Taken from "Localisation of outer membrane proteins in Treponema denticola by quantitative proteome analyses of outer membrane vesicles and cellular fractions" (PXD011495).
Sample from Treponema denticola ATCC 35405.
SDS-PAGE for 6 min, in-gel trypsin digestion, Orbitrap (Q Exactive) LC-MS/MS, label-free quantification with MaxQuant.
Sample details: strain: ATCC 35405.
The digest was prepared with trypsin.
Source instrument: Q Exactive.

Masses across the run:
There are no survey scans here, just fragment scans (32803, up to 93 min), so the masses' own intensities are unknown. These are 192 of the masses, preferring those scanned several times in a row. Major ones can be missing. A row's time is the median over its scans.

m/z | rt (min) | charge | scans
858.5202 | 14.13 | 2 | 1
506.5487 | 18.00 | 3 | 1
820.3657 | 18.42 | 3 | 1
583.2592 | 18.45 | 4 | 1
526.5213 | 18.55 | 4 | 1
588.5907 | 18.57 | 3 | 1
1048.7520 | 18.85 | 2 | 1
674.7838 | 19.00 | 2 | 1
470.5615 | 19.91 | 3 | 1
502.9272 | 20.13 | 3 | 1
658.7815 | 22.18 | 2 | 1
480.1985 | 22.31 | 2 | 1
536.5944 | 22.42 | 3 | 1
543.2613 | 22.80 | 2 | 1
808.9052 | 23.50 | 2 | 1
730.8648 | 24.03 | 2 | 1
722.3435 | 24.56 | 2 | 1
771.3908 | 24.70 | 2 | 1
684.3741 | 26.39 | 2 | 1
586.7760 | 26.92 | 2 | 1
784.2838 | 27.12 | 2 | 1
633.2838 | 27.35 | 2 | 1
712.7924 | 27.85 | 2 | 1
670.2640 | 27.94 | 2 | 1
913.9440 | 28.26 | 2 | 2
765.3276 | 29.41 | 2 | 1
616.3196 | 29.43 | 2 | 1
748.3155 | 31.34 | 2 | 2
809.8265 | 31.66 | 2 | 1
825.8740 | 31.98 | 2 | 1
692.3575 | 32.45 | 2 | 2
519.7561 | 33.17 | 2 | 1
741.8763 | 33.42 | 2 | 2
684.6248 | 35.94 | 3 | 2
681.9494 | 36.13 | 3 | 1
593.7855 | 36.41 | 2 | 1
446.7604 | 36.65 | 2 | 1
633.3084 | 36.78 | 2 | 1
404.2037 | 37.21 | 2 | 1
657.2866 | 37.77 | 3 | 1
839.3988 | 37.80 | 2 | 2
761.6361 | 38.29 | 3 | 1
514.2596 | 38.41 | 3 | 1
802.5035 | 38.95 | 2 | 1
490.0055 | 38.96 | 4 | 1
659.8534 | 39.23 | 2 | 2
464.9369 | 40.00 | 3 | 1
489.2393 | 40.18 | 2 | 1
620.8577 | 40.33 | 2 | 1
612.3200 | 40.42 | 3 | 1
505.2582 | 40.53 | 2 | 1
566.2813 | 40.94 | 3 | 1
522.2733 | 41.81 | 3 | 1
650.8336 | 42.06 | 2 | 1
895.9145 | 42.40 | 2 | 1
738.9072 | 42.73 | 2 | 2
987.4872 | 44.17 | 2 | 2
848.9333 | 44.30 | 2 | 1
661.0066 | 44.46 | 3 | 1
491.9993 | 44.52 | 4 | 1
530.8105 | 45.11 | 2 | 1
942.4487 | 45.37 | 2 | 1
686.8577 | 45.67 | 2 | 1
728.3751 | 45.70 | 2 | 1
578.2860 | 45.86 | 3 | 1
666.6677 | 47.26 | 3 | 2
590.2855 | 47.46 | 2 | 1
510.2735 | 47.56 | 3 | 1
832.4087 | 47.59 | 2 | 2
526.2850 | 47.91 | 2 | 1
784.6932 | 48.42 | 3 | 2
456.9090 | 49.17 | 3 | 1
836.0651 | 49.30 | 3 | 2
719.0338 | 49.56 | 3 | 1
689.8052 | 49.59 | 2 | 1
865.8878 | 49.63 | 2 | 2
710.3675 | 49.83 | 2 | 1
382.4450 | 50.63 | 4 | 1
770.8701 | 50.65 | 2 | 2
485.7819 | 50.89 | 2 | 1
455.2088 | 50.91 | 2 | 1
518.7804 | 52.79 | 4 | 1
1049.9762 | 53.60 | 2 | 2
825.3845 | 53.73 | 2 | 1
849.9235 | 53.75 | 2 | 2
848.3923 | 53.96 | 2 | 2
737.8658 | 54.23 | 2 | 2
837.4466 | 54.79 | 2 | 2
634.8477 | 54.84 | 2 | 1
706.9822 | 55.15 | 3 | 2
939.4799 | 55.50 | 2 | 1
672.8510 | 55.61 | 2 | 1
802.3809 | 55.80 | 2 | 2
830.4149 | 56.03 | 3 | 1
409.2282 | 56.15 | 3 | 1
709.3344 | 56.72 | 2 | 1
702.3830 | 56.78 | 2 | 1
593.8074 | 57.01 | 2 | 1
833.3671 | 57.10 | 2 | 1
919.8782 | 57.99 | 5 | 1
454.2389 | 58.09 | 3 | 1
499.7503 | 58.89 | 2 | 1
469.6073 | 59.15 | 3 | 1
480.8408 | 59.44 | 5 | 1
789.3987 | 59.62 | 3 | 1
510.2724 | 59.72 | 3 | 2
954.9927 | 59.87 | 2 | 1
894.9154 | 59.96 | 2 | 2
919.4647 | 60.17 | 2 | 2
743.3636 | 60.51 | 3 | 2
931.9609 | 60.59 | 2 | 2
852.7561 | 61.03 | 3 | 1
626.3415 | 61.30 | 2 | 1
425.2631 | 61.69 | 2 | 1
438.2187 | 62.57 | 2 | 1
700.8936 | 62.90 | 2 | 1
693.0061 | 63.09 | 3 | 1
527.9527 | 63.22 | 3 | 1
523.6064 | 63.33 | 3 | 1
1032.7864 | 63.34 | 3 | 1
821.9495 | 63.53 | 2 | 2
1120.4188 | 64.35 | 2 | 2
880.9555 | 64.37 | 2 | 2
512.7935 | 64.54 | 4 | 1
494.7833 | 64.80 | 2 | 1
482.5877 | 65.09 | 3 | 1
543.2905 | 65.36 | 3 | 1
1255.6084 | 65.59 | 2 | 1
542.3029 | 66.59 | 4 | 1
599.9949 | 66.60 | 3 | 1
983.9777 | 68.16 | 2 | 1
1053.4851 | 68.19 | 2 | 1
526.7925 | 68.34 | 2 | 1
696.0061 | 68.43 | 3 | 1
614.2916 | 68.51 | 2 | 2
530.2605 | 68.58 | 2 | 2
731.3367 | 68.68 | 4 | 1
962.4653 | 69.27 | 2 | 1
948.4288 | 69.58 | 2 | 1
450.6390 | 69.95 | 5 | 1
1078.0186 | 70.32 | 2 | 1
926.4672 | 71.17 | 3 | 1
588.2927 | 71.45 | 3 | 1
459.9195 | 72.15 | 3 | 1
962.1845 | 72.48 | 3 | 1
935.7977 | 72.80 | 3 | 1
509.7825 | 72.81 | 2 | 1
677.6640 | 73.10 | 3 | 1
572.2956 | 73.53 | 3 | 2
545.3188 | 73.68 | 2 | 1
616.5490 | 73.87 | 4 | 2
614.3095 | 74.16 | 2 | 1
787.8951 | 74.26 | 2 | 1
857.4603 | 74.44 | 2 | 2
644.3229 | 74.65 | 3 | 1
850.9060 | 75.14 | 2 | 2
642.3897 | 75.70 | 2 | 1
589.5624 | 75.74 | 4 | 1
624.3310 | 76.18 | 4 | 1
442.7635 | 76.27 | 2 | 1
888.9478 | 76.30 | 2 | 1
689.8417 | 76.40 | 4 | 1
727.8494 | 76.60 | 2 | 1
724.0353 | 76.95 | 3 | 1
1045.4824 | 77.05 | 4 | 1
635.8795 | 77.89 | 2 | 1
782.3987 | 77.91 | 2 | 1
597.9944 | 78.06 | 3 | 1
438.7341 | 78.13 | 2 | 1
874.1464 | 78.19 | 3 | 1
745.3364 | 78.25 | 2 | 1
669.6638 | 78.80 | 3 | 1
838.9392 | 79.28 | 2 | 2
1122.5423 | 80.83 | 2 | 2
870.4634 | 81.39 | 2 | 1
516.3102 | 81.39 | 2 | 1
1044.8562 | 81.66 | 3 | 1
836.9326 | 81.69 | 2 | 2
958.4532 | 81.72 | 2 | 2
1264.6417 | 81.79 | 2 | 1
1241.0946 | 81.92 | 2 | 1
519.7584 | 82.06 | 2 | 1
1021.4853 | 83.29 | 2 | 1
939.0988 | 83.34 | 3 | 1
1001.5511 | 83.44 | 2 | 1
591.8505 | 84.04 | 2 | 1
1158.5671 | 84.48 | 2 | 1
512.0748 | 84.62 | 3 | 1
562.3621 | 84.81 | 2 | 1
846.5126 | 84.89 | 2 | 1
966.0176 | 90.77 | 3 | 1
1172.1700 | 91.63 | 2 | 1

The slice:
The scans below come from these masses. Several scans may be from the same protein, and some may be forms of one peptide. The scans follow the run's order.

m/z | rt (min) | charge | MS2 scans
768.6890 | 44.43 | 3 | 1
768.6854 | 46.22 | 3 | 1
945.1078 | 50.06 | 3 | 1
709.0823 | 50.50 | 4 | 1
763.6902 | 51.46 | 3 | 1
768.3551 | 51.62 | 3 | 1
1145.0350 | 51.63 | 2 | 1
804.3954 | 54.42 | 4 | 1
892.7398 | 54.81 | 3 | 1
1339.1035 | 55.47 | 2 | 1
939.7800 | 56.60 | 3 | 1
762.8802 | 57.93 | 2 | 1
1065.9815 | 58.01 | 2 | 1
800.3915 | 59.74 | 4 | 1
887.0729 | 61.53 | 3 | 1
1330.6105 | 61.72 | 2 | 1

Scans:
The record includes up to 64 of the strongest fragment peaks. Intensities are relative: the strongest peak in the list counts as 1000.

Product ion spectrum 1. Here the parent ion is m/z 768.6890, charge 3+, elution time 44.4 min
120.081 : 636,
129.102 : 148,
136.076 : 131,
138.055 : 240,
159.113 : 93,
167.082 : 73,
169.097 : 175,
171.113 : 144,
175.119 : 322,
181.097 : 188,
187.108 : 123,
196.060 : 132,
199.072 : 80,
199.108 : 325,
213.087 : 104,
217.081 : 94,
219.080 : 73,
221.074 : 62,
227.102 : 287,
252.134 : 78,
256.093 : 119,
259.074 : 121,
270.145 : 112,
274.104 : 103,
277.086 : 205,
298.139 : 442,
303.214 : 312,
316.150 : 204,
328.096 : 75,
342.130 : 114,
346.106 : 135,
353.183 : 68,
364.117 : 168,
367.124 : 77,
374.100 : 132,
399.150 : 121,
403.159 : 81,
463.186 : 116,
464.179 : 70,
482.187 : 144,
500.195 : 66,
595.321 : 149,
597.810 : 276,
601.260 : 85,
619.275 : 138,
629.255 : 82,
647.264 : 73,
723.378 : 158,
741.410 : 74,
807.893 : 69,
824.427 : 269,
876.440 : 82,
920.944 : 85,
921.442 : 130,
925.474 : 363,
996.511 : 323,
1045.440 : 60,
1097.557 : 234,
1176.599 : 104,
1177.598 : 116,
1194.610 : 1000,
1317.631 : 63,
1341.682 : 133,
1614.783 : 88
Ranked matches:
1. VSEM[Oxidation]PEDGTFPTATTQYEKR picked at isotope +1 0.99
From: Pyruvate ferredoxin/flavodoxin oxidoreductase family protein (TDE_0665, Q73PY0)
Fragment assignments: 120.081 (Imm-F); 136.076 (Imm-Y); 159.113 (a2); 169.097 (b2-H2O); 171.113 (internal-PT-CO); 175.119 (y1); 181.097 (internal-PT-H2O); 187.108 (b2); 199.072 (internal-SE-H2O); 199.108 (internal-PT); 217.081 (internal-SE); 227.102 (internal-PE); 252.134 (internal-PTA-H2O); 256.093 (internal-DGT-H2O); 259.074 (internal-EM[Oxidation]-H2O); 270.145 (internal-PTA); 274.104 (internal-DGT); 277.086 (internal-EM[Oxidation]); 298.139 (b3-H2O); 303.214 (y2); 316.150 (b3); 342.130 (internal-PED); 346.106 (internal-SEM[Oxidation]-H2O); 364.117 (internal-SEM[Oxidation]); 399.150 (internal-PEDG); 463.186 (b4); 595.321 (y4); 597.810 (y10^2); 647.264 (internal-PEDGTF); 723.378 (y5); 807.893 (y14^2); 824.427 (y6); 920.944 (y16^2); 921.442 (y16^2 isotope); 925.474 (y7); 996.511 (y8); 1097.557 (y9); 1176.599 (y10-H2O); 1177.598 (y10-H2O isotope); 1194.610 (y10); 1341.682 (y11); 1614.783 (y14)

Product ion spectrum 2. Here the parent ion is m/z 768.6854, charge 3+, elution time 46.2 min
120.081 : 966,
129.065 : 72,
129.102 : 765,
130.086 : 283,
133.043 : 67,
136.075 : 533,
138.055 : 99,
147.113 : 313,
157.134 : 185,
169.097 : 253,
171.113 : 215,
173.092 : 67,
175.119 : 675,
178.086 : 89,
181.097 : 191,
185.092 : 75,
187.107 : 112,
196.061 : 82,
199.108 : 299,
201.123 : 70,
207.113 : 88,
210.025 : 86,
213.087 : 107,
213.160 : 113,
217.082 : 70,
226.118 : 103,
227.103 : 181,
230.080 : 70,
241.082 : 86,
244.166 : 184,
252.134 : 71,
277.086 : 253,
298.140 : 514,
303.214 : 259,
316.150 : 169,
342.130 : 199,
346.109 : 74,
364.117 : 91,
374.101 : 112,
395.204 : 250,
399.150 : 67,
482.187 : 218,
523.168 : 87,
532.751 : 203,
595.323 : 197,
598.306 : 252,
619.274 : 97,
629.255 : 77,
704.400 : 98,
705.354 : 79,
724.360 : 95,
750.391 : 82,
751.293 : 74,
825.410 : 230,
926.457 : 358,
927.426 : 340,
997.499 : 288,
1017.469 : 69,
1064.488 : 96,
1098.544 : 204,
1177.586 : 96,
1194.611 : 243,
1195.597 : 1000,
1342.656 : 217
Ranked matches:
1. VSEM[Oxidation]PEDGTFPTATTQ[Deamidated]YEKR 0.95
From: Pyruvate ferredoxin/flavodoxin oxidoreductase family protein (TDE_0665, Q73PY0)
Fragment assignments: 120.081 (Imm-F); 136.075 (Imm-Y); 169.097 (b2-H2O); 171.113 (internal-PT-CO); 173.092 (internal-TA); 175.119 (y1); 181.097 (internal-PT-H2O); 187.107 (b2); 199.108 (internal-PT); 217.082 (internal-SE); 227.103 (internal-PE); 277.086 (internal-EM[Oxidation]); 298.140 (b3-H2O); 303.214 (y2); 316.150 (b3); 342.130 (internal-PED); 346.109 (internal-SEM[Oxidation]-H2O); 364.117 (internal-SEM[Oxidation]); 399.150 (internal-PEDG); 595.323 (y4); 598.306 (y10^2); 724.360 (y5); 825.410 (y6); 926.457 (y7); 997.499 (y8); 1098.544 (y9); 1177.586 (y10-H2O); 1195.597 (y10); 1342.656 (y11)

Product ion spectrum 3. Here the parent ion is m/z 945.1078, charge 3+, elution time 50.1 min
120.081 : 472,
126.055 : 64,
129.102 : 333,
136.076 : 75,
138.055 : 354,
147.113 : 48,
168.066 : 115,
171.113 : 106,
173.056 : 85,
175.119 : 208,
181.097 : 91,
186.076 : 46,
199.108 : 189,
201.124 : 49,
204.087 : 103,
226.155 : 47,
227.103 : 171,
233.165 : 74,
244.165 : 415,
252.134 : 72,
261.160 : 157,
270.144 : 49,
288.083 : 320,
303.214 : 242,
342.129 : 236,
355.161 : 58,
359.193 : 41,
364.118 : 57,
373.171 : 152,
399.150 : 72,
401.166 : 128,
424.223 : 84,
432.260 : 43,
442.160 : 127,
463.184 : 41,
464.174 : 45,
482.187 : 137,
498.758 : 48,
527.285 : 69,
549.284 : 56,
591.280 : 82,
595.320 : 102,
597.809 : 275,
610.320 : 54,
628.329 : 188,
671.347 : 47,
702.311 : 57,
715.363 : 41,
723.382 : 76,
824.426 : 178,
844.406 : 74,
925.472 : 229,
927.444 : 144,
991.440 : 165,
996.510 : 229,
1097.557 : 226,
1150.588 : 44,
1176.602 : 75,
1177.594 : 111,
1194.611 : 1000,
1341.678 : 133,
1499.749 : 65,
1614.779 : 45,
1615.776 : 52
Ranked matches:
1. GDDIKVSEM[Oxidation]PEDGTFPTATTQYEKR picked at isotope +2 0.99
From: Pyruvate ferredoxin/flavodoxin oxidoreductase family protein (TDE_0665, Q73PY0)
Fragment assignments: 120.081 (Imm-F); 136.076 (Imm-Y); 171.113 (internal-PT-CO); 173.056 (b2); 175.119 (y1); 181.097 (internal-PT-H2O); 199.108 (internal-PT); 227.103 (internal-PE); 252.134 (internal-PTA-H2O); 270.144 (internal-PTA); 288.083 (b3); 303.214 (y2); 342.129 (internal-PED); 364.118 (internal-SEM[Oxidation]); 373.171 (a4); 399.150 (internal-PEDG); 401.166 (b4); 432.260 (y3); 463.184 (internal-VSEM[Oxidation]); 498.758 (y8^2); 549.284 (y9^2); 595.320 (y4); 597.809 (y10^2); 610.320 (b6-H2O); 628.329 (b6); 671.347 (y11^2); 715.363 (b7); 723.382 (y5); 824.426 (y6); 844.406 (b8); 925.472 (y7); 927.444 (b9-CH4SO); 991.440 (b9); 996.510 (y8); 1097.557 (y9); 1176.602 (y10-H2O); 1177.594 (y10-NH3); 1194.611 (y10); 1341.678 (y11); 1499.749 (y13); 1614.779 (y14); 1615.776 (y14 isotope)

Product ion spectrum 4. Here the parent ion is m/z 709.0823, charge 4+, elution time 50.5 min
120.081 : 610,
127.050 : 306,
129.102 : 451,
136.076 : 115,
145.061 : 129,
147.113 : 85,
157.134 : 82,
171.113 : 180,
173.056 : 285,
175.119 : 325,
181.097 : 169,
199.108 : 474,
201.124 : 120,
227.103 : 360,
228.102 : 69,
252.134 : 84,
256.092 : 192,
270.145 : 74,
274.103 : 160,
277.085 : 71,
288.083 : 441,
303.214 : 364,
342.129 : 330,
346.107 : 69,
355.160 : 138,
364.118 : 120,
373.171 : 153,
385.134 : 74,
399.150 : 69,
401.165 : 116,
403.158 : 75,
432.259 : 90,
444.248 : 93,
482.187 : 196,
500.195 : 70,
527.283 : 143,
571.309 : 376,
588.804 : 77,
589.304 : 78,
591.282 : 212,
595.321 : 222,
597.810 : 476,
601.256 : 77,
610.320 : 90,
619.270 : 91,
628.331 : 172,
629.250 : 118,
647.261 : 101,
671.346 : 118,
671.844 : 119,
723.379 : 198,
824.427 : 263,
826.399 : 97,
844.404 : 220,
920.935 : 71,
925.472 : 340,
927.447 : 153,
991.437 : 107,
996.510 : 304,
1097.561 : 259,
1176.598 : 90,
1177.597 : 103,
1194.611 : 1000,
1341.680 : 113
Ranked matches:
1. GDDIKVSEM[Oxidation]PEDGTFPTATTQYEKR picked at isotope +2 0.99
From: Pyruvate ferredoxin/flavodoxin oxidoreductase family protein (TDE_0665, Q73PY0)
Fragment assignments: 120.081 (Imm-F); 136.076 (Imm-Y); 145.061 (a2); 171.113 (internal-PT-CO); 173.056 (b2); 175.119 (y1); 181.097 (internal-PT-H2O); 199.108 (internal-PT); 227.103 (internal-PE); 252.134 (internal-PTA-H2O); 256.092 (internal-DGT-H2O); 270.145 (internal-PTA); 274.103 (internal-DGT); 277.085 (internal-EM[Oxidation]); 288.083 (b3); 303.214 (y2); 342.129 (internal-PED); 346.107 (internal-SEM[Oxidation]-H2O); 364.118 (internal-SEM[Oxidation]); 373.171 (a4); 399.150 (internal-PEDG); 401.165 (b4); 432.259 (y3); 444.248 (internal-KVSE); 588.804 (y10-H2O^2); 589.304 (y10-H2O^2 isotope); 595.321 (y4); 597.810 (y10^2); 610.320 (b6-H2O); 628.331 (b6); 671.346 (y11^2); 671.844 (y11^2 isotope); 723.379 (y5); 824.427 (y6); 826.399 (b8-H2O); 844.404 (b8); 920.935 (y16^2); 925.472 (y7); 927.447 (b9-CH4SO); 991.437 (b9); 996.510 (y8); 1097.561 (y9); 1176.598 (y10-H2O); 1177.597 (y10-H2O isotope); 1194.611 (y10); 1341.680 (y11)

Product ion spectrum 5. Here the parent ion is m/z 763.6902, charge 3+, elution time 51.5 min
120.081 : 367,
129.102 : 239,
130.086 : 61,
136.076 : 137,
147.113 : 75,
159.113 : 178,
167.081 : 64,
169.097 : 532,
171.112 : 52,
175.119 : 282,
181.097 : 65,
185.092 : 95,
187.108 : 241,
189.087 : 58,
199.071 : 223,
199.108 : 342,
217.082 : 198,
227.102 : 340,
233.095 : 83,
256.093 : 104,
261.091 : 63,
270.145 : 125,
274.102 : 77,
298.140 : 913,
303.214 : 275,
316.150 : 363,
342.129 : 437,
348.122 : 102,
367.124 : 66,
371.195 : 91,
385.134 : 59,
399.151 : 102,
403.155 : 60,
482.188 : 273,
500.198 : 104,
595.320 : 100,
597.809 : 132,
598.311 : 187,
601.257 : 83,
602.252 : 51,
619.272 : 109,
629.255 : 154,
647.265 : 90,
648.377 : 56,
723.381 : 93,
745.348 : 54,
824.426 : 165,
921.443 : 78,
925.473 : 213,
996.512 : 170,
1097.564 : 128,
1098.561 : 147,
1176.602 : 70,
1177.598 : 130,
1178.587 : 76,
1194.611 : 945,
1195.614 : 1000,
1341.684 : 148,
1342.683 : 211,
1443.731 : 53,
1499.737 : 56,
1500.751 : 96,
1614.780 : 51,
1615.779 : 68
Ranked matches:
1. VSEMPEDGTFPTATTQYEKR picked at isotope +2 0.99
From: Pyruvate ferredoxin/flavodoxin oxidoreductase family protein (TDE_0665, Q73PY0)
Fragment assignments: 120.081 (Imm-F); 136.076 (Imm-Y); 159.113 (a2); 169.097 (b2-H2O); 171.112 (internal-PT-CO); 175.119 (y1); 181.097 (internal-PT-H2O); 187.108 (b2); 189.087 (internal-SE-CO); 199.071 (internal-SE-H2O); 199.108 (internal-PT); 217.082 (internal-SE); 227.102 (internal-PE); 233.095 (internal-EM-CO); 256.093 (internal-DGT-H2O); 261.091 (internal-EM); 270.145 (internal-PTA); 274.102 (internal-DGT); 298.140 (b3-H2O); 303.214 (y2); 316.150 (b3); 342.129 (internal-PED); 348.122 (internal-SEM); 371.195 (internal-PTAT); 399.151 (internal-PEDG); 500.198 (internal-PEDGT); 595.320 (y4); 597.809 (y10^2); 598.311 (y10^2 isotope); 647.265 (internal-PEDGTF); 723.381 (y5); 824.426 (y6); 925.473 (y7); 996.512 (y8); 1097.564 (y9); 1098.561 (y9 isotope); 1176.602 (y10-H2O); 1177.598 (y10-H2O isotope); 1194.611 (y10); 1195.614 (y10 isotope); 1341.684 (y11); 1342.683 (y11 isotope); 1499.737 (y13); 1500.751 (y13 isotope); 1614.780 (y14); 1615.779 (y14 isotope)

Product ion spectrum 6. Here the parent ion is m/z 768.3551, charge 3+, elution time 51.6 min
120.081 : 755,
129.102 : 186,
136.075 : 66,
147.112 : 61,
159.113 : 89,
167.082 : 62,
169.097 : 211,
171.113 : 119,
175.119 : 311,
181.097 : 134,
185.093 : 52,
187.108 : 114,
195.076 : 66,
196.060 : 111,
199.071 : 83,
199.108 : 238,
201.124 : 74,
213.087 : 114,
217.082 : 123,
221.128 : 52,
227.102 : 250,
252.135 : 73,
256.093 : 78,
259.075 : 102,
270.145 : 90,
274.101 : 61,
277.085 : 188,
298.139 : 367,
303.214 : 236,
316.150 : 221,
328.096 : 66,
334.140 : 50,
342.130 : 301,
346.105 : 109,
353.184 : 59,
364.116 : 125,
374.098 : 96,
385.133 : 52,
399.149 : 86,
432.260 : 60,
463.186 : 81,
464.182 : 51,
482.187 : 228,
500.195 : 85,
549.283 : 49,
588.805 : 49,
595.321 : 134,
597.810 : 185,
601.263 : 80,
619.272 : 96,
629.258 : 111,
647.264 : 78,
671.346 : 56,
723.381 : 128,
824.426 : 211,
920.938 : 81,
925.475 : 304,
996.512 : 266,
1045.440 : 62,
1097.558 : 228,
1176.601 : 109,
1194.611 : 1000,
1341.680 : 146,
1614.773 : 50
Compared with scan 2, this peptide measures about 0.99 Da lighter. Recurring here: that scan's b2, b3, y1, y2 and y4. Moved by the same mass: scan 2's y5 to 723.381, y6 to 824.426, y7 to 925.475, y8 to 996.512, y9 to 1097.558.
Ranked matches:
1. VSEM[Oxidation]PEDGTFPTATTQYEKR 0.99
From: Pyruvate ferredoxin/flavodoxin oxidoreductase family protein (TDE_0665, Q73PY0)
Fragment assignments: 120.081 (Imm-F); 136.075 (Imm-Y); 159.113 (a2); 169.097 (b2-H2O); 171.113 (internal-PT-CO); 175.119 (y1); 181.097 (internal-PT-H2O); 187.108 (b2); 199.071 (internal-SE-H2O); 199.108 (internal-PT); 217.082 (internal-SE); 227.102 (internal-PE); 252.135 (internal-PTA-H2O); 256.093 (internal-DGT-H2O); 259.075 (internal-EM[Oxidation]-H2O); 270.145 (internal-PTA); 274.101 (internal-DGT); 277.085 (internal-EM[Oxidation]); 298.139 (b3-H2O); 303.214 (y2); 316.150 (b3); 342.130 (internal-PED); 346.105 (internal-SEM[Oxidation]-H2O); 353.184 (y5-H2O^2); 364.116 (internal-SEM[Oxidation]); 399.149 (internal-PEDG); 432.260 (y3); 463.186 (b4); 500.195 (internal-PEDGT); 549.283 (y9^2); 588.805 (y10-H2O^2); 595.321 (y4); 597.810 (y10^2); 647.264 (internal-PEDGTF); 671.346 (y11^2); 723.381 (y5); 824.426 (y6); 920.938 (y16^2); 925.475 (y7); 996.512 (y8); 1097.558 (y9); 1176.601 (y10-H2O); 1194.611 (y10); 1341.680 (y11); 1614.773 (y14)

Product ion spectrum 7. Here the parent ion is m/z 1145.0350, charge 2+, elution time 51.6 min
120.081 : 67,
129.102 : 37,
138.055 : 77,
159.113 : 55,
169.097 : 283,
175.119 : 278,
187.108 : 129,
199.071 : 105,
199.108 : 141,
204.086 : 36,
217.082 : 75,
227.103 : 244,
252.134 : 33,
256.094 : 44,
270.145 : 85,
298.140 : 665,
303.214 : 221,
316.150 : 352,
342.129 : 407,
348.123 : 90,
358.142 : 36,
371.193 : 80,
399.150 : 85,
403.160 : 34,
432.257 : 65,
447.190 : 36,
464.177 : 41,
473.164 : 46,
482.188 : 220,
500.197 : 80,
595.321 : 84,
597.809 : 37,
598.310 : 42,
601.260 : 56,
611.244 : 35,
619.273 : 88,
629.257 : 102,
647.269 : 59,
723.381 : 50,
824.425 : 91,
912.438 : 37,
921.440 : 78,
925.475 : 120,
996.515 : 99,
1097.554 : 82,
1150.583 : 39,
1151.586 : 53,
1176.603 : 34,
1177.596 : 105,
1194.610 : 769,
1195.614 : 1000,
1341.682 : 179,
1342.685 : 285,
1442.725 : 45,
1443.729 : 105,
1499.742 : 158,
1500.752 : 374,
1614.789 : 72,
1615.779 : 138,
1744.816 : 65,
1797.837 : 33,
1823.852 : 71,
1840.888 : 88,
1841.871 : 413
Ranked matches:
1. VSEMPEDGTFPTATTQYEKR picked at isotope +2 0.99
From: Pyruvate ferredoxin/flavodoxin oxidoreductase family protein (TDE_0665, Q73PY0)
Fragment assignments: 120.081 (Imm-F); 159.113 (a2); 169.097 (b2-H2O); 175.119 (y1); 187.108 (b2); 199.071 (internal-SE-H2O); 199.108 (internal-PT); 217.082 (internal-SE); 227.103 (internal-PE); 252.134 (internal-PTA-H2O); 270.145 (internal-PTA); 298.140 (b3-H2O); 303.214 (y2); 316.150 (b3); 342.129 (internal-PED); 348.123 (internal-SEM); 358.142 (internal-EMP); 371.193 (internal-PTAT); 399.150 (internal-PEDG); 432.257 (y3); 447.190 (b4); 500.197 (internal-PEDGT); 595.321 (y4); 597.809 (y10^2); 598.310 (y10^2 isotope); 647.269 (internal-PEDGTF); 723.381 (y5); 824.425 (y6); 925.475 (y7); 996.515 (y8); 1097.554 (y9); 1176.603 (y10-H2O); 1177.596 (y10-NH3); 1194.610 (y10); 1195.614 (y10 isotope); 1341.682 (y11); 1342.685 (y11 isotope); 1442.725 (y12); 1443.729 (y12 isotope); 1499.742 (y13); 1500.752 (y13 isotope); 1614.789 (y14); 1615.779 (y14 isotope); 1823.852 (y16-NH3); 1840.888 (y16)

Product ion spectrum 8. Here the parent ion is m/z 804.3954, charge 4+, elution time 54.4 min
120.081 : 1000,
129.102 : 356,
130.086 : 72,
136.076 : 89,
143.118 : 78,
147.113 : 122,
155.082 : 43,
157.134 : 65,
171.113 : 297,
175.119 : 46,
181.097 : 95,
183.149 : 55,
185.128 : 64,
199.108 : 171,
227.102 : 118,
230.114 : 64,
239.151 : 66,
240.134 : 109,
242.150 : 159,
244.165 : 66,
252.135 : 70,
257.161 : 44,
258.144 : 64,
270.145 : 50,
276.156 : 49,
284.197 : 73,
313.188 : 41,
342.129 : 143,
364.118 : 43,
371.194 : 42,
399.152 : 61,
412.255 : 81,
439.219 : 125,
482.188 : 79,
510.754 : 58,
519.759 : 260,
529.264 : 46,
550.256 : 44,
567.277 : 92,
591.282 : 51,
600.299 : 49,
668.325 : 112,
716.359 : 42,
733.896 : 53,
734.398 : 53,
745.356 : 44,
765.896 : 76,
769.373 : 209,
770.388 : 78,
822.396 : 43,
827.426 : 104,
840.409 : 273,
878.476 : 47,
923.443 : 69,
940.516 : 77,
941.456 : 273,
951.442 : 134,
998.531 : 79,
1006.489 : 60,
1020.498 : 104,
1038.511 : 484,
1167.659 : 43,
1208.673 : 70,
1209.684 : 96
Ranked matches:
1. VAIQKGDDIKVSEM[Oxidation]PEDGTFPTATTQYEK 0.99
From: Pyruvate ferredoxin/flavodoxin oxidoreductase family protein (TDE_0665, Q73PY0)
Fragment assignments: 120.081 (Imm-F); 129.102 (y1-H2O); 130.086 (y1-NH3); 136.076 (Imm-Y); 143.118 (a2); 147.113 (y1); 157.134 (internal-AI-CO); 171.113 (b2); 181.097 (internal-PT-H2O); 185.128 (internal-AI); 199.108 (internal-PT); 227.102 (internal-PE); 230.114 (internal-TQ); 242.150 (internal-IQ); 252.135 (internal-PTA-H2O); 257.161 (internal-QK); 258.144 (y2-H2O); 270.145 (internal-PTA); 276.156 (y2); 284.197 (b3); 313.188 (internal-AIQ); 342.129 (internal-PED); 364.118 (internal-SEM[Oxidation]); 371.194 (internal-PTAT); 399.152 (internal-PEDG); 412.255 (b4); 439.219 (y3); 510.754 (y9-H2O^2); 519.759 (y9^2); 550.256 (y4-NH3); 567.277 (y4); 600.299 (internal-PTATTQ); 668.325 (y5); 765.896 (b14^2); 769.373 (y6); 822.396 (y7-H2O); 827.426 (b8); 840.409 (y7); 923.443 (y8-H2O); 940.516 (b9); 941.456 (y8); 1006.489 (b19-H2O^2); 1020.498 (y9-H2O); 1038.511 (y9)

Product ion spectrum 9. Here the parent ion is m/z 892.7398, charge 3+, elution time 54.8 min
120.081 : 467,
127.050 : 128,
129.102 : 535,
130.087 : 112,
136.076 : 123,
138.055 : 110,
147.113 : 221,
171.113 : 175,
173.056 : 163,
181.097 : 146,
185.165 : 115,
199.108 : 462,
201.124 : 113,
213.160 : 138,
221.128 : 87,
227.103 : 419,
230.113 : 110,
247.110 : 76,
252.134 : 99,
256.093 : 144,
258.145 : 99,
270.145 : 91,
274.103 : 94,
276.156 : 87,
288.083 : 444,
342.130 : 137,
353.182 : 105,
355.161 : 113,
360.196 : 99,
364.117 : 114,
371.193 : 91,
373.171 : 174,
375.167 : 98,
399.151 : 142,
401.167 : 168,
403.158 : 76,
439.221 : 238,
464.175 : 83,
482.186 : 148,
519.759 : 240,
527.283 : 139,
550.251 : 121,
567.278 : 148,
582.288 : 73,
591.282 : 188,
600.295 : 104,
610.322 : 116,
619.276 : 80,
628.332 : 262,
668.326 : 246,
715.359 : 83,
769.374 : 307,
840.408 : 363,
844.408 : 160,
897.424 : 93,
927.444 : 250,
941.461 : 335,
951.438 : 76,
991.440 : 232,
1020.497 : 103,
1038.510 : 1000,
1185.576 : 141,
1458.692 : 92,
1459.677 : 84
Ranked matches:
1. GDDIKVSEM[Oxidation]PEDGTFPTATTQYEK picked at isotope +1 0.99
From: Pyruvate ferredoxin/flavodoxin oxidoreductase family protein (TDE_0665, Q73PY0)
Fragment assignments: 120.081 (Imm-F); 129.102 (y1-H2O); 130.087 (y1-NH3); 136.076 (Imm-Y); 147.113 (y1); 171.113 (internal-PT-CO); 173.056 (b2); 181.097 (internal-PT-H2O); 199.108 (internal-PT); 227.103 (internal-PE); 230.113 (internal-TQ); 252.134 (internal-PTA-H2O); 256.093 (internal-DGT-H2O); 258.145 (y2-H2O); 270.145 (internal-PTA); 274.103 (internal-DGT); 276.156 (y2); 288.083 (b3); 342.130 (internal-PED); 364.117 (internal-SEM[Oxidation]); 371.193 (internal-PTAT); 373.171 (a4); 399.151 (internal-PEDG); 401.167 (b4); 439.221 (y3); 519.759 (y9^2); 550.251 (y4-NH3); 567.278 (y4); 610.322 (b6-H2O); 628.332 (b6); 668.326 (y5); 715.359 (b7); 769.374 (y6); 840.408 (y7); 844.408 (b8); 927.444 (b9-CH4SO); 941.461 (y8); 991.440 (b9); 1020.497 (y9-H2O); 1038.510 (y9); 1185.576 (y10)

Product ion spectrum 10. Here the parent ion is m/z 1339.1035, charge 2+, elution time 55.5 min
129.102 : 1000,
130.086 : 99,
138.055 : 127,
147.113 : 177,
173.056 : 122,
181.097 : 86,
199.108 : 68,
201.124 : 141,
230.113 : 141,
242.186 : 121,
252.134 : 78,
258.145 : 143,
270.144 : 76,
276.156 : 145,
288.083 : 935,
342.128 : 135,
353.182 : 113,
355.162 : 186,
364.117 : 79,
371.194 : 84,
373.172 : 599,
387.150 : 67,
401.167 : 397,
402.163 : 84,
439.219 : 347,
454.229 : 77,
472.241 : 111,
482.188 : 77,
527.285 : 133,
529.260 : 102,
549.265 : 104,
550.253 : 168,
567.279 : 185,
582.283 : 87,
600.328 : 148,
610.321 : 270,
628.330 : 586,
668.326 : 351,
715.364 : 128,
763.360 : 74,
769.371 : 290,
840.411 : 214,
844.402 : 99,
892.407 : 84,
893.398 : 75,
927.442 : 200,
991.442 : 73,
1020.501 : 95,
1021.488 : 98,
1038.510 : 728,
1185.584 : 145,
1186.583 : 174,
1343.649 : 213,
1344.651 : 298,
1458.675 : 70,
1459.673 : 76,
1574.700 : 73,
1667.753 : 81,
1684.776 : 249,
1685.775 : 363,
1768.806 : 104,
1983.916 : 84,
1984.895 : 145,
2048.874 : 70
Ranked matches:
1. GDDIKVSEM[Oxidation]PEDGTFPTATTQYEK picked at isotope +2 0.99
From: Pyruvate ferredoxin/flavodoxin oxidoreductase family protein (TDE_0665, Q73PY0)
Fragment assignments: 129.102 (y1-H2O); 130.086 (y1-NH3); 147.113 (y1); 173.056 (b2); 181.097 (internal-PT-H2O); 199.108 (internal-PT); 230.113 (internal-TQ); 242.186 (internal-IK); 252.134 (internal-PTA-H2O); 258.145 (y2-H2O); 270.144 (internal-PTA); 276.156 (y2); 288.083 (b3); 342.128 (internal-PED); 364.117 (internal-SEM[Oxidation]); 371.194 (internal-PTAT); 373.172 (a4); 401.167 (b4); 439.219 (y3); 472.241 (internal-DDIK); 529.260 (b5); 549.265 (y4-H2O); 550.253 (y4-NH3); 567.279 (y4); 610.321 (b6-H2O); 628.330 (b6); 668.326 (y5); 715.364 (b7); 769.371 (y6); 840.411 (y7); 844.402 (b8); 927.442 (b9-CH4SO); 991.442 (b9); 1020.501 (y9-H2O); 1021.488 (y9-NH3); 1038.510 (y9); 1185.584 (y10); 1186.583 (y10 isotope); 1343.649 (y12); 1344.651 (y12 isotope); 1458.675 (y13); 1459.673 (y13 isotope); 1667.753 (y15-NH3); 1684.776 (y15); 1685.775 (y15 isotope)

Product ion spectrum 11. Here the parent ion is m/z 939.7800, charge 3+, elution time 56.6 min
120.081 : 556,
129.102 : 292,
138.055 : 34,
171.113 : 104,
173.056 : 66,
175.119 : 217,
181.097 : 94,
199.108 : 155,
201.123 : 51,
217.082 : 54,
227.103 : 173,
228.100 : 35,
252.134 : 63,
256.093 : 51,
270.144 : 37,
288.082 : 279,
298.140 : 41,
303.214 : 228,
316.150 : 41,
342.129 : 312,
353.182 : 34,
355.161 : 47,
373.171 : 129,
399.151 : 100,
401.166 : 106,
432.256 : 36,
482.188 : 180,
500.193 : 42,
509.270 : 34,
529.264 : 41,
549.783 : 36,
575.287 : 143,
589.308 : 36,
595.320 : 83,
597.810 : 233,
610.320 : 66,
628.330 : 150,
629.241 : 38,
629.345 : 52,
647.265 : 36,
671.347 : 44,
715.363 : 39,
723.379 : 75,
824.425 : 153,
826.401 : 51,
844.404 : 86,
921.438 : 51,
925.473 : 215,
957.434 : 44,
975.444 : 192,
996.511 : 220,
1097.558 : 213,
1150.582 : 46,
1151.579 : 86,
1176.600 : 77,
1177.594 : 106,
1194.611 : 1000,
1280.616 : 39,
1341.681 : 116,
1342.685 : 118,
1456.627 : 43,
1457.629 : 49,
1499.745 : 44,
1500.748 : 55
Ranked matches:
1. GDDIKVSEMPEDGTFPTATTQYEKR picked at isotope +2 0.99
From: Pyruvate ferredoxin/flavodoxin oxidoreductase family protein (TDE_0665, Q73PY0)
Fragment assignments: 120.081 (Imm-F); 171.113 (internal-PT-CO); 173.056 (b2); 175.119 (y1); 181.097 (internal-PT-H2O); 199.108 (internal-PT); 217.082 (internal-SE); 227.103 (internal-PE); 252.134 (internal-PTA-H2O); 270.144 (internal-PTA); 288.082 (b3); 298.140 (internal-VSE-H2O); 303.214 (y2); 316.150 (internal-VSE); 342.129 (internal-PED); 373.171 (a4); 399.151 (internal-PEDG); 401.166 (b4); 432.256 (y3); 529.264 (b5); 595.320 (y4); 597.810 (y10^2); 610.320 (b6-H2O); 628.330 (b6); 647.265 (internal-PEDGTF); 671.347 (y11^2); 715.363 (b7); 723.379 (y5); 824.425 (y6); 826.401 (b8-H2O); 844.404 (b8); 925.473 (y7); 957.434 (b9-H2O); 975.444 (b9); 996.511 (y8); 1097.558 (y9); 1176.600 (y10-H2O); 1177.594 (y10-NH3); 1194.611 (y10); 1341.681 (y11); 1342.685 (y11 isotope); 1456.627 (b14-H2O); 1457.629 (b14-H2O isotope); 1499.745 (y13); 1500.748 (y13 isotope)

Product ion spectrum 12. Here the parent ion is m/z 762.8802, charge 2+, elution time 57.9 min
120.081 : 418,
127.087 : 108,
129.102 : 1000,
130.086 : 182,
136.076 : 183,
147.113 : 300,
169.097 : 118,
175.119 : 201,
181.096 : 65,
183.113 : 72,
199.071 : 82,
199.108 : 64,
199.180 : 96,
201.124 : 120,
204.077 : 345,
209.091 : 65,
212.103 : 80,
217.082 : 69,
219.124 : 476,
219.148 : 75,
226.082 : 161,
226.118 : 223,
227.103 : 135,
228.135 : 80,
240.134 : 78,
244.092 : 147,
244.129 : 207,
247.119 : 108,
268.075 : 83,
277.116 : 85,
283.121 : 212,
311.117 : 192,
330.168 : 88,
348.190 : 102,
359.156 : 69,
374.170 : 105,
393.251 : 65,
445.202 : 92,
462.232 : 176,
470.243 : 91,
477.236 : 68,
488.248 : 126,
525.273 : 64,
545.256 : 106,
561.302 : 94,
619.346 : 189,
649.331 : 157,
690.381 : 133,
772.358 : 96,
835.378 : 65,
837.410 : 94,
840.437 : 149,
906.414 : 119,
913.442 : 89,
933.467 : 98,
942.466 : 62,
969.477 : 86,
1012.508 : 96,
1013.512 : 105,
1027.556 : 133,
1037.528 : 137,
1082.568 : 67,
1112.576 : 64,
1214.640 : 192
Ranked matches:
1. [Delta:H(2)C(2)]-M[Oxidation]HPAIAGDAPEFVK 0.35
From: Pyruvate ferredoxin/flavodoxin oxidoreductase family protein (TDE_0665, Q73PY0), if the peptide is right
Fragment assignments: 120.081 (Imm-F); 129.102 (y1-H2O); 130.086 (y1-NH3); 147.113 (y1); 244.092 (internal-AGD); 247.119 (b2-CH4SO); 283.121 (a2); 311.117 (b2); 374.170 (internal-PEF); 393.251 (y3); 619.346 (y5); 690.381 (y6); 835.378 (b8); 906.414 (b9); 933.467 (y9); 1214.640 (y12)

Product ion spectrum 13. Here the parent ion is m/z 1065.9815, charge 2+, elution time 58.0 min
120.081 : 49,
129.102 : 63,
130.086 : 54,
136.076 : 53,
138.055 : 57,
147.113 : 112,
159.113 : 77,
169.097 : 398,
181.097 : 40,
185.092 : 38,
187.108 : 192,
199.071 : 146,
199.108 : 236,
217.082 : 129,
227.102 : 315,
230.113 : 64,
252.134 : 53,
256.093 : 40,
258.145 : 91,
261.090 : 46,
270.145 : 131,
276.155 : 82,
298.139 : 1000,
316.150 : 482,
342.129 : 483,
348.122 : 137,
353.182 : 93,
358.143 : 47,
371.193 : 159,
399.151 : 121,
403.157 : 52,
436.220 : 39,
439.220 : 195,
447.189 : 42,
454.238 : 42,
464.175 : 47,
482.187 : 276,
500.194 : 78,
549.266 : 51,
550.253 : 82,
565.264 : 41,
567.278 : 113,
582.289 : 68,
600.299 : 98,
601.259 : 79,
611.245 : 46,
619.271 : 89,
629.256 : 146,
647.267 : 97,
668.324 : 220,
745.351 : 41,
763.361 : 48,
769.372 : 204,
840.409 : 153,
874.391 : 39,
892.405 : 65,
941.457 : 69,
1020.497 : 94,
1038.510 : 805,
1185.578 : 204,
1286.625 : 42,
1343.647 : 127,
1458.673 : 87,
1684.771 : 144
Against scan 8, this peptide measures about 1083.60 Da lighter. The peaks in common include scan 8's y2, y3, y4, y5, y6, y7, y8 and y9.
Ranked matches:
1. VSEMPEDGTFPTATTQYEK 0.99
From: Pyruvate ferredoxin/flavodoxin oxidoreductase family protein (TDE_0665, Q73PY0)
Fragment assignments: 120.081 (Imm-F); 129.102 (y1-H2O); 130.086 (y1-NH3); 136.076 (Imm-Y); 147.113 (y1); 159.113 (a2); 169.097 (b2-H2O); 181.097 (internal-PT-H2O); 187.108 (b2); 199.071 (internal-SE-H2O); 199.108 (internal-PT); 217.082 (internal-SE); 227.102 (internal-PE); 230.113 (internal-TQ); 252.134 (internal-PTA-H2O); 258.145 (y2-H2O); 261.090 (internal-EM); 270.145 (internal-PTA); 276.155 (y2); 298.139 (b3-H2O); 316.150 (b3); 342.129 (internal-PED); 348.122 (internal-SEM); 358.143 (internal-EMP); 371.193 (internal-PTAT); 399.151 (internal-PEDG); 439.220 (y3); 447.189 (b4); 500.194 (internal-PEDGT); 549.266 (y4-H2O); 550.253 (y4-NH3); 567.278 (y4); 600.299 (internal-PTATTQ); 647.267 (internal-PEDGTF); 668.324 (y5); 769.372 (y6); 840.409 (y7); 941.457 (y8); 1020.497 (y9-H2O); 1038.510 (y9); 1185.578 (y10); 1286.625 (y11); 1343.647 (y12); 1458.673 (y13); 1684.771 (y15)

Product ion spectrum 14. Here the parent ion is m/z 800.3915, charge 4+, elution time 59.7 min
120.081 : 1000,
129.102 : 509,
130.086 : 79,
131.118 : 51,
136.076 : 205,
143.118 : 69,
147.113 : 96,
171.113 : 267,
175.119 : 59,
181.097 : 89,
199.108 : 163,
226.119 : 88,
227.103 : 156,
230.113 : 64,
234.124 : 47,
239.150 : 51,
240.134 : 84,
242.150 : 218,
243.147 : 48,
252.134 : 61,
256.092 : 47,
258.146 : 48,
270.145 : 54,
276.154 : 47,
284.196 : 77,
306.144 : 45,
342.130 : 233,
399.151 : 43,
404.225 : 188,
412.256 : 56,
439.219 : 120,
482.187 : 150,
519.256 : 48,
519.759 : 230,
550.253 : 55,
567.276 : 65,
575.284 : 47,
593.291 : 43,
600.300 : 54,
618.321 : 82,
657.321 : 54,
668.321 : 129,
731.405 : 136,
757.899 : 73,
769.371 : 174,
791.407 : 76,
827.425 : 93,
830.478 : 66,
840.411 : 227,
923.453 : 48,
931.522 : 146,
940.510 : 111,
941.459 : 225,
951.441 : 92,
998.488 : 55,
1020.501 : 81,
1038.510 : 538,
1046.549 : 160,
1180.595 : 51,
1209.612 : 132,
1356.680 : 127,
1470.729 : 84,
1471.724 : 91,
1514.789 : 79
Relative to scan 8, this peptide measures about 16.02 Da lighter. Recurring here: that scan's y3, y4, y5, y6, y7, y8, y9 and y9^2. Shifted by that mass, divided by the ion's charge: that scan's b14^2 to 757.899.
Ranked matches:
1. VAIQKGDDIKVSEMPEDGTFPTATTQYEK 0.99
From: Pyruvate ferredoxin/flavodoxin oxidoreductase family protein (TDE_0665, Q73PY0)
Fragment assignments: 120.081 (Imm-F); 129.102 (y1-H2O); 130.086 (y1-NH3); 136.076 (Imm-Y); 143.118 (a2); 147.113 (y1); 171.113 (b2); 181.097 (internal-PT-H2O); 199.108 (internal-PT); 227.103 (internal-PE); 230.113 (internal-TQ); 242.150 (internal-IQ); 252.134 (internal-PTA-H2O); 258.146 (y2-H2O); 270.145 (internal-PTA); 276.154 (y2); 284.196 (b3); 306.144 (internal-GTF); 342.130 (internal-PED); 399.151 (internal-PEDG); 412.256 (b4); 439.219 (y3); 519.759 (y9^2); 550.253 (y4-NH3); 567.276 (y4); 593.291 (y10^2); 600.300 (internal-PTATTQ); 668.321 (y5); 757.899 (b14^2); 769.371 (y6); 827.425 (b8); 840.411 (y7); 923.453 (y8-H2O); 940.510 (b9); 941.459 (y8); 998.488 (b19-H2O^2); 1020.501 (y9-H2O); 1038.510 (y9); 1514.789 (b14)

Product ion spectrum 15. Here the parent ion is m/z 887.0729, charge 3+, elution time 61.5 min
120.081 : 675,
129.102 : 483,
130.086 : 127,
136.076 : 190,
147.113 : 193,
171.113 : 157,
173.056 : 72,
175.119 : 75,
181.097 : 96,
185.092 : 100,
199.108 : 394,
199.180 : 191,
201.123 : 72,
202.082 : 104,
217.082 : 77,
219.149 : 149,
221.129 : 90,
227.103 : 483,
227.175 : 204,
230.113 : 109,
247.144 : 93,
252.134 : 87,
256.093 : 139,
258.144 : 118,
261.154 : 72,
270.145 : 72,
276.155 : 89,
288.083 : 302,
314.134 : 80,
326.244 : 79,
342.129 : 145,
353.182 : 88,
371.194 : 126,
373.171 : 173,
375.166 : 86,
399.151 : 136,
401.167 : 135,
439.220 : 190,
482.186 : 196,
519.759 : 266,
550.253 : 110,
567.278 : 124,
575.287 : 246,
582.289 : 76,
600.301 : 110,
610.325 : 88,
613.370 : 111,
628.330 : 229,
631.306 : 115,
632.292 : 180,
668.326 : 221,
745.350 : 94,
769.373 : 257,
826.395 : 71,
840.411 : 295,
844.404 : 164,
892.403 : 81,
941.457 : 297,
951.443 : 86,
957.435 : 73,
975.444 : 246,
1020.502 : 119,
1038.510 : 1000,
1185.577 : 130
Against scan 13, the neutral mass is about 528.25 Da heavier. The peaks in common include scan 13's y3, y4, y5, y6, y7, y8, y9 and y10. Moved by the same mass: scan 13's b3 to 844.404 (b8 here), b4 to 975.444 (b9 here).
Ranked matches:
1. GDDIKVSEMPEDGTFPTATTQYEK 0.99
From: Pyruvate ferredoxin/flavodoxin oxidoreductase family protein (TDE_0665, Q73PY0)
Fragment assignments: 120.081 (Imm-F); 129.102 (y1-H2O); 130.086 (y1-NH3); 136.076 (Imm-Y); 147.113 (y1); 171.113 (internal-PT-CO); 173.056 (b2); 181.097 (internal-PT-H2O); 199.108 (internal-PT); 217.082 (internal-SE); 227.103 (internal-PE); 230.113 (internal-TQ); 252.134 (internal-PTA-H2O); 258.144 (y2-H2O); 270.145 (internal-PTA); 276.155 (y2); 288.083 (b3); 342.129 (internal-PED); 371.194 (internal-PTAT); 373.171 (a4); 399.151 (internal-PEDG); 401.167 (b4); 439.220 (y3); 519.759 (y9^2); 550.253 (y4-NH3); 567.278 (y4); 600.301 (internal-PTATTQ); 610.325 (b6-H2O); 628.330 (b6); 668.326 (y5); 769.373 (y6); 826.395 (b8-H2O); 840.411 (y7); 844.404 (b8); 941.457 (y8); 957.435 (b9-H2O); 975.444 (b9); 1020.502 (y9-H2O); 1038.510 (y9); 1185.577 (y10)

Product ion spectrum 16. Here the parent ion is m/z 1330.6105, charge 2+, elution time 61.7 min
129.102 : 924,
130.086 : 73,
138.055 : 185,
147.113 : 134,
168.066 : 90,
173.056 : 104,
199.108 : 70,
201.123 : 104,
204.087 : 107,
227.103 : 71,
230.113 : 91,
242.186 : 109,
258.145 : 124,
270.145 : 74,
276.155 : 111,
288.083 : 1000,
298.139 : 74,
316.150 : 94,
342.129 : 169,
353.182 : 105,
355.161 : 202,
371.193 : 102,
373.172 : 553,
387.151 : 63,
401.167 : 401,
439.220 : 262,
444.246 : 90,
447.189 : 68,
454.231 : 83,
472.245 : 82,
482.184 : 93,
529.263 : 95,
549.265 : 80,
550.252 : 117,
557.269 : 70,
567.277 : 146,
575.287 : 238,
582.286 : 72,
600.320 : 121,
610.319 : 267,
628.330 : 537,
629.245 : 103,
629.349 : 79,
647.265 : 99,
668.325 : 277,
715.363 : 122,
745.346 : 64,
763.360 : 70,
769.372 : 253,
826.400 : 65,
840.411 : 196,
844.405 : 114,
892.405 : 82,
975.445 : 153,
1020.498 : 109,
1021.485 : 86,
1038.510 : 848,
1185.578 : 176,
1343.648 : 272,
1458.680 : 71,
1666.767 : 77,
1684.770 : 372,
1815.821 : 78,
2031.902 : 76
Ranked matches:
1. GDDIKVSEMPEDGTFPTATTQYEK picked at isotope +1 0.99
From: Pyruvate ferredoxin/flavodoxin oxidoreductase family protein (TDE_0665, Q73PY0)
Fragment assignments: 129.102 (y1-H2O); 130.086 (y1-NH3); 147.113 (y1); 173.056 (b2); 199.108 (internal-PT); 227.103 (internal-PE); 230.113 (internal-TQ); 242.186 (internal-IK); 258.145 (y2-H2O); 270.145 (internal-PTA); 276.155 (y2); 288.083 (b3); 298.139 (internal-VSE-H2O); 316.150 (internal-VSE); 342.129 (internal-PED); 371.193 (internal-PTAT); 373.172 (a4); 401.167 (b4); 439.220 (y3); 444.246 (internal-KVSE); 447.189 (internal-VSEM); 529.263 (b5); 549.265 (y4-H2O); 550.252 (y4-NH3); 567.277 (y4); 610.319 (b6-H2O); 628.330 (b6); 647.265 (internal-PEDGTF); 668.325 (y5); 715.363 (b7); 769.372 (y6); 826.400 (b8-H2O); 840.411 (y7); 844.405 (b8); 975.445 (b9); 1020.498 (y9-H2O); 1021.485 (y9-NH3); 1038.510 (y9); 1185.578 (y10); 1343.648 (y12); 1458.680 (y13); 1666.767 (y15-H2O); 1684.770 (y15); 1815.821 (y16); 2031.902 (y18)

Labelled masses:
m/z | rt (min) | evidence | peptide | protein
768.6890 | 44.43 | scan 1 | VSEM[Oxidation]PEDGTFPTATTQYEKR picked at isotope +1 | Pyruvate ferredoxin/flavodoxin oxidoreductase family protein (Q73PY0)
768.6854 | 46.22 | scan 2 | VSEM[Oxidation]PEDGTFPTATTQ[Deamidated]YEKR | Pyruvate ferredoxin/flavodoxin oxidoreductase family protein (Q73PY0)
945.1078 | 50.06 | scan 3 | GDDIKVSEM[Oxidation]PEDGTFPTATTQYEKR picked at isotope +2 | Pyruvate ferredoxin/flavodoxin oxidoreductase family protein (Q73PY0)
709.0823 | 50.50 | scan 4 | GDDIKVSEM[Oxidation]PEDGTFPTATTQYEKR picked at isotope +2 | Pyruvate ferredoxin/flavodoxin oxidoreductase family protein (Q73PY0)
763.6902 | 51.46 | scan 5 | VSEMPEDGTFPTATTQYEKR picked at isotope +2 | Pyruvate ferredoxin/flavodoxin oxidoreductase family protein (Q73PY0)
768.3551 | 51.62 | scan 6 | VSEM[Oxidation]PEDGTFPTATTQYEKR | Pyruvate ferredoxin/flavodoxin oxidoreductase family protein (Q73PY0)
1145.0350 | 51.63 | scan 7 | VSEMPEDGTFPTATTQYEKR picked at isotope +2 | Pyruvate ferredoxin/flavodoxin oxidoreductase family protein (Q73PY0)
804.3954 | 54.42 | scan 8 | VAIQKGDDIKVSEM[Oxidation]PEDGTFPTATTQYEK | Pyruvate ferredoxin/flavodoxin oxidoreductase family protein (Q73PY0)
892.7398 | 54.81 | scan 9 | GDDIKVSEM[Oxidation]PEDGTFPTATTQYEK picked at isotope +1 | Pyruvate ferredoxin/flavodoxin oxidoreductase family protein (Q73PY0)
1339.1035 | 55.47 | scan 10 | GDDIKVSEM[Oxidation]PEDGTFPTATTQYEK picked at isotope +2 | Pyruvate ferredoxin/flavodoxin oxidoreductase family protein (Q73PY0)
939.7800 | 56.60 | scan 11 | GDDIKVSEMPEDGTFPTATTQYEKR picked at isotope +2 | Pyruvate ferredoxin/flavodoxin oxidoreductase family protein (Q73PY0)
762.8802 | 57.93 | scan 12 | [Delta:H(2)C(2)]-M[Oxidation]HPAIAGDAPEFVK (only a guess) | Pyruvate ferredoxin/flavodoxin oxidoreductase family protein (Q73PY0), if the peptide is right
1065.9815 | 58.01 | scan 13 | VSEMPEDGTFPTATTQYEK | Pyruvate ferredoxin/flavodoxin oxidoreductase family protein (Q73PY0)
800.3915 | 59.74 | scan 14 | VAIQKGDDIKVSEMPEDGTFPTATTQYEK | Pyruvate ferredoxin/flavodoxin oxidoreductase family protein (Q73PY0)
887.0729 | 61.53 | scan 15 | GDDIKVSEMPEDGTFPTATTQYEK | Pyruvate ferredoxin/flavodoxin oxidoreductase family protein (Q73PY0)
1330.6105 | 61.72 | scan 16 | GDDIKVSEMPEDGTFPTATTQYEK picked at isotope +1 | Pyruvate ferredoxin/flavodoxin oxidoreductase family protein (Q73PY0)

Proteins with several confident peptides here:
- Scans 1, 2, 3, 4, 5, 6, 7, 8, 9, 10, 11, 13, 14, 15 and 16: 5 peptides of Pyruvate ferredoxin/flavodoxin oxidoreductase family protein (TDE_0665, Q73PY0). These scans cover residues 654-683 of its 1186 residues. Scan 12 may belong here too.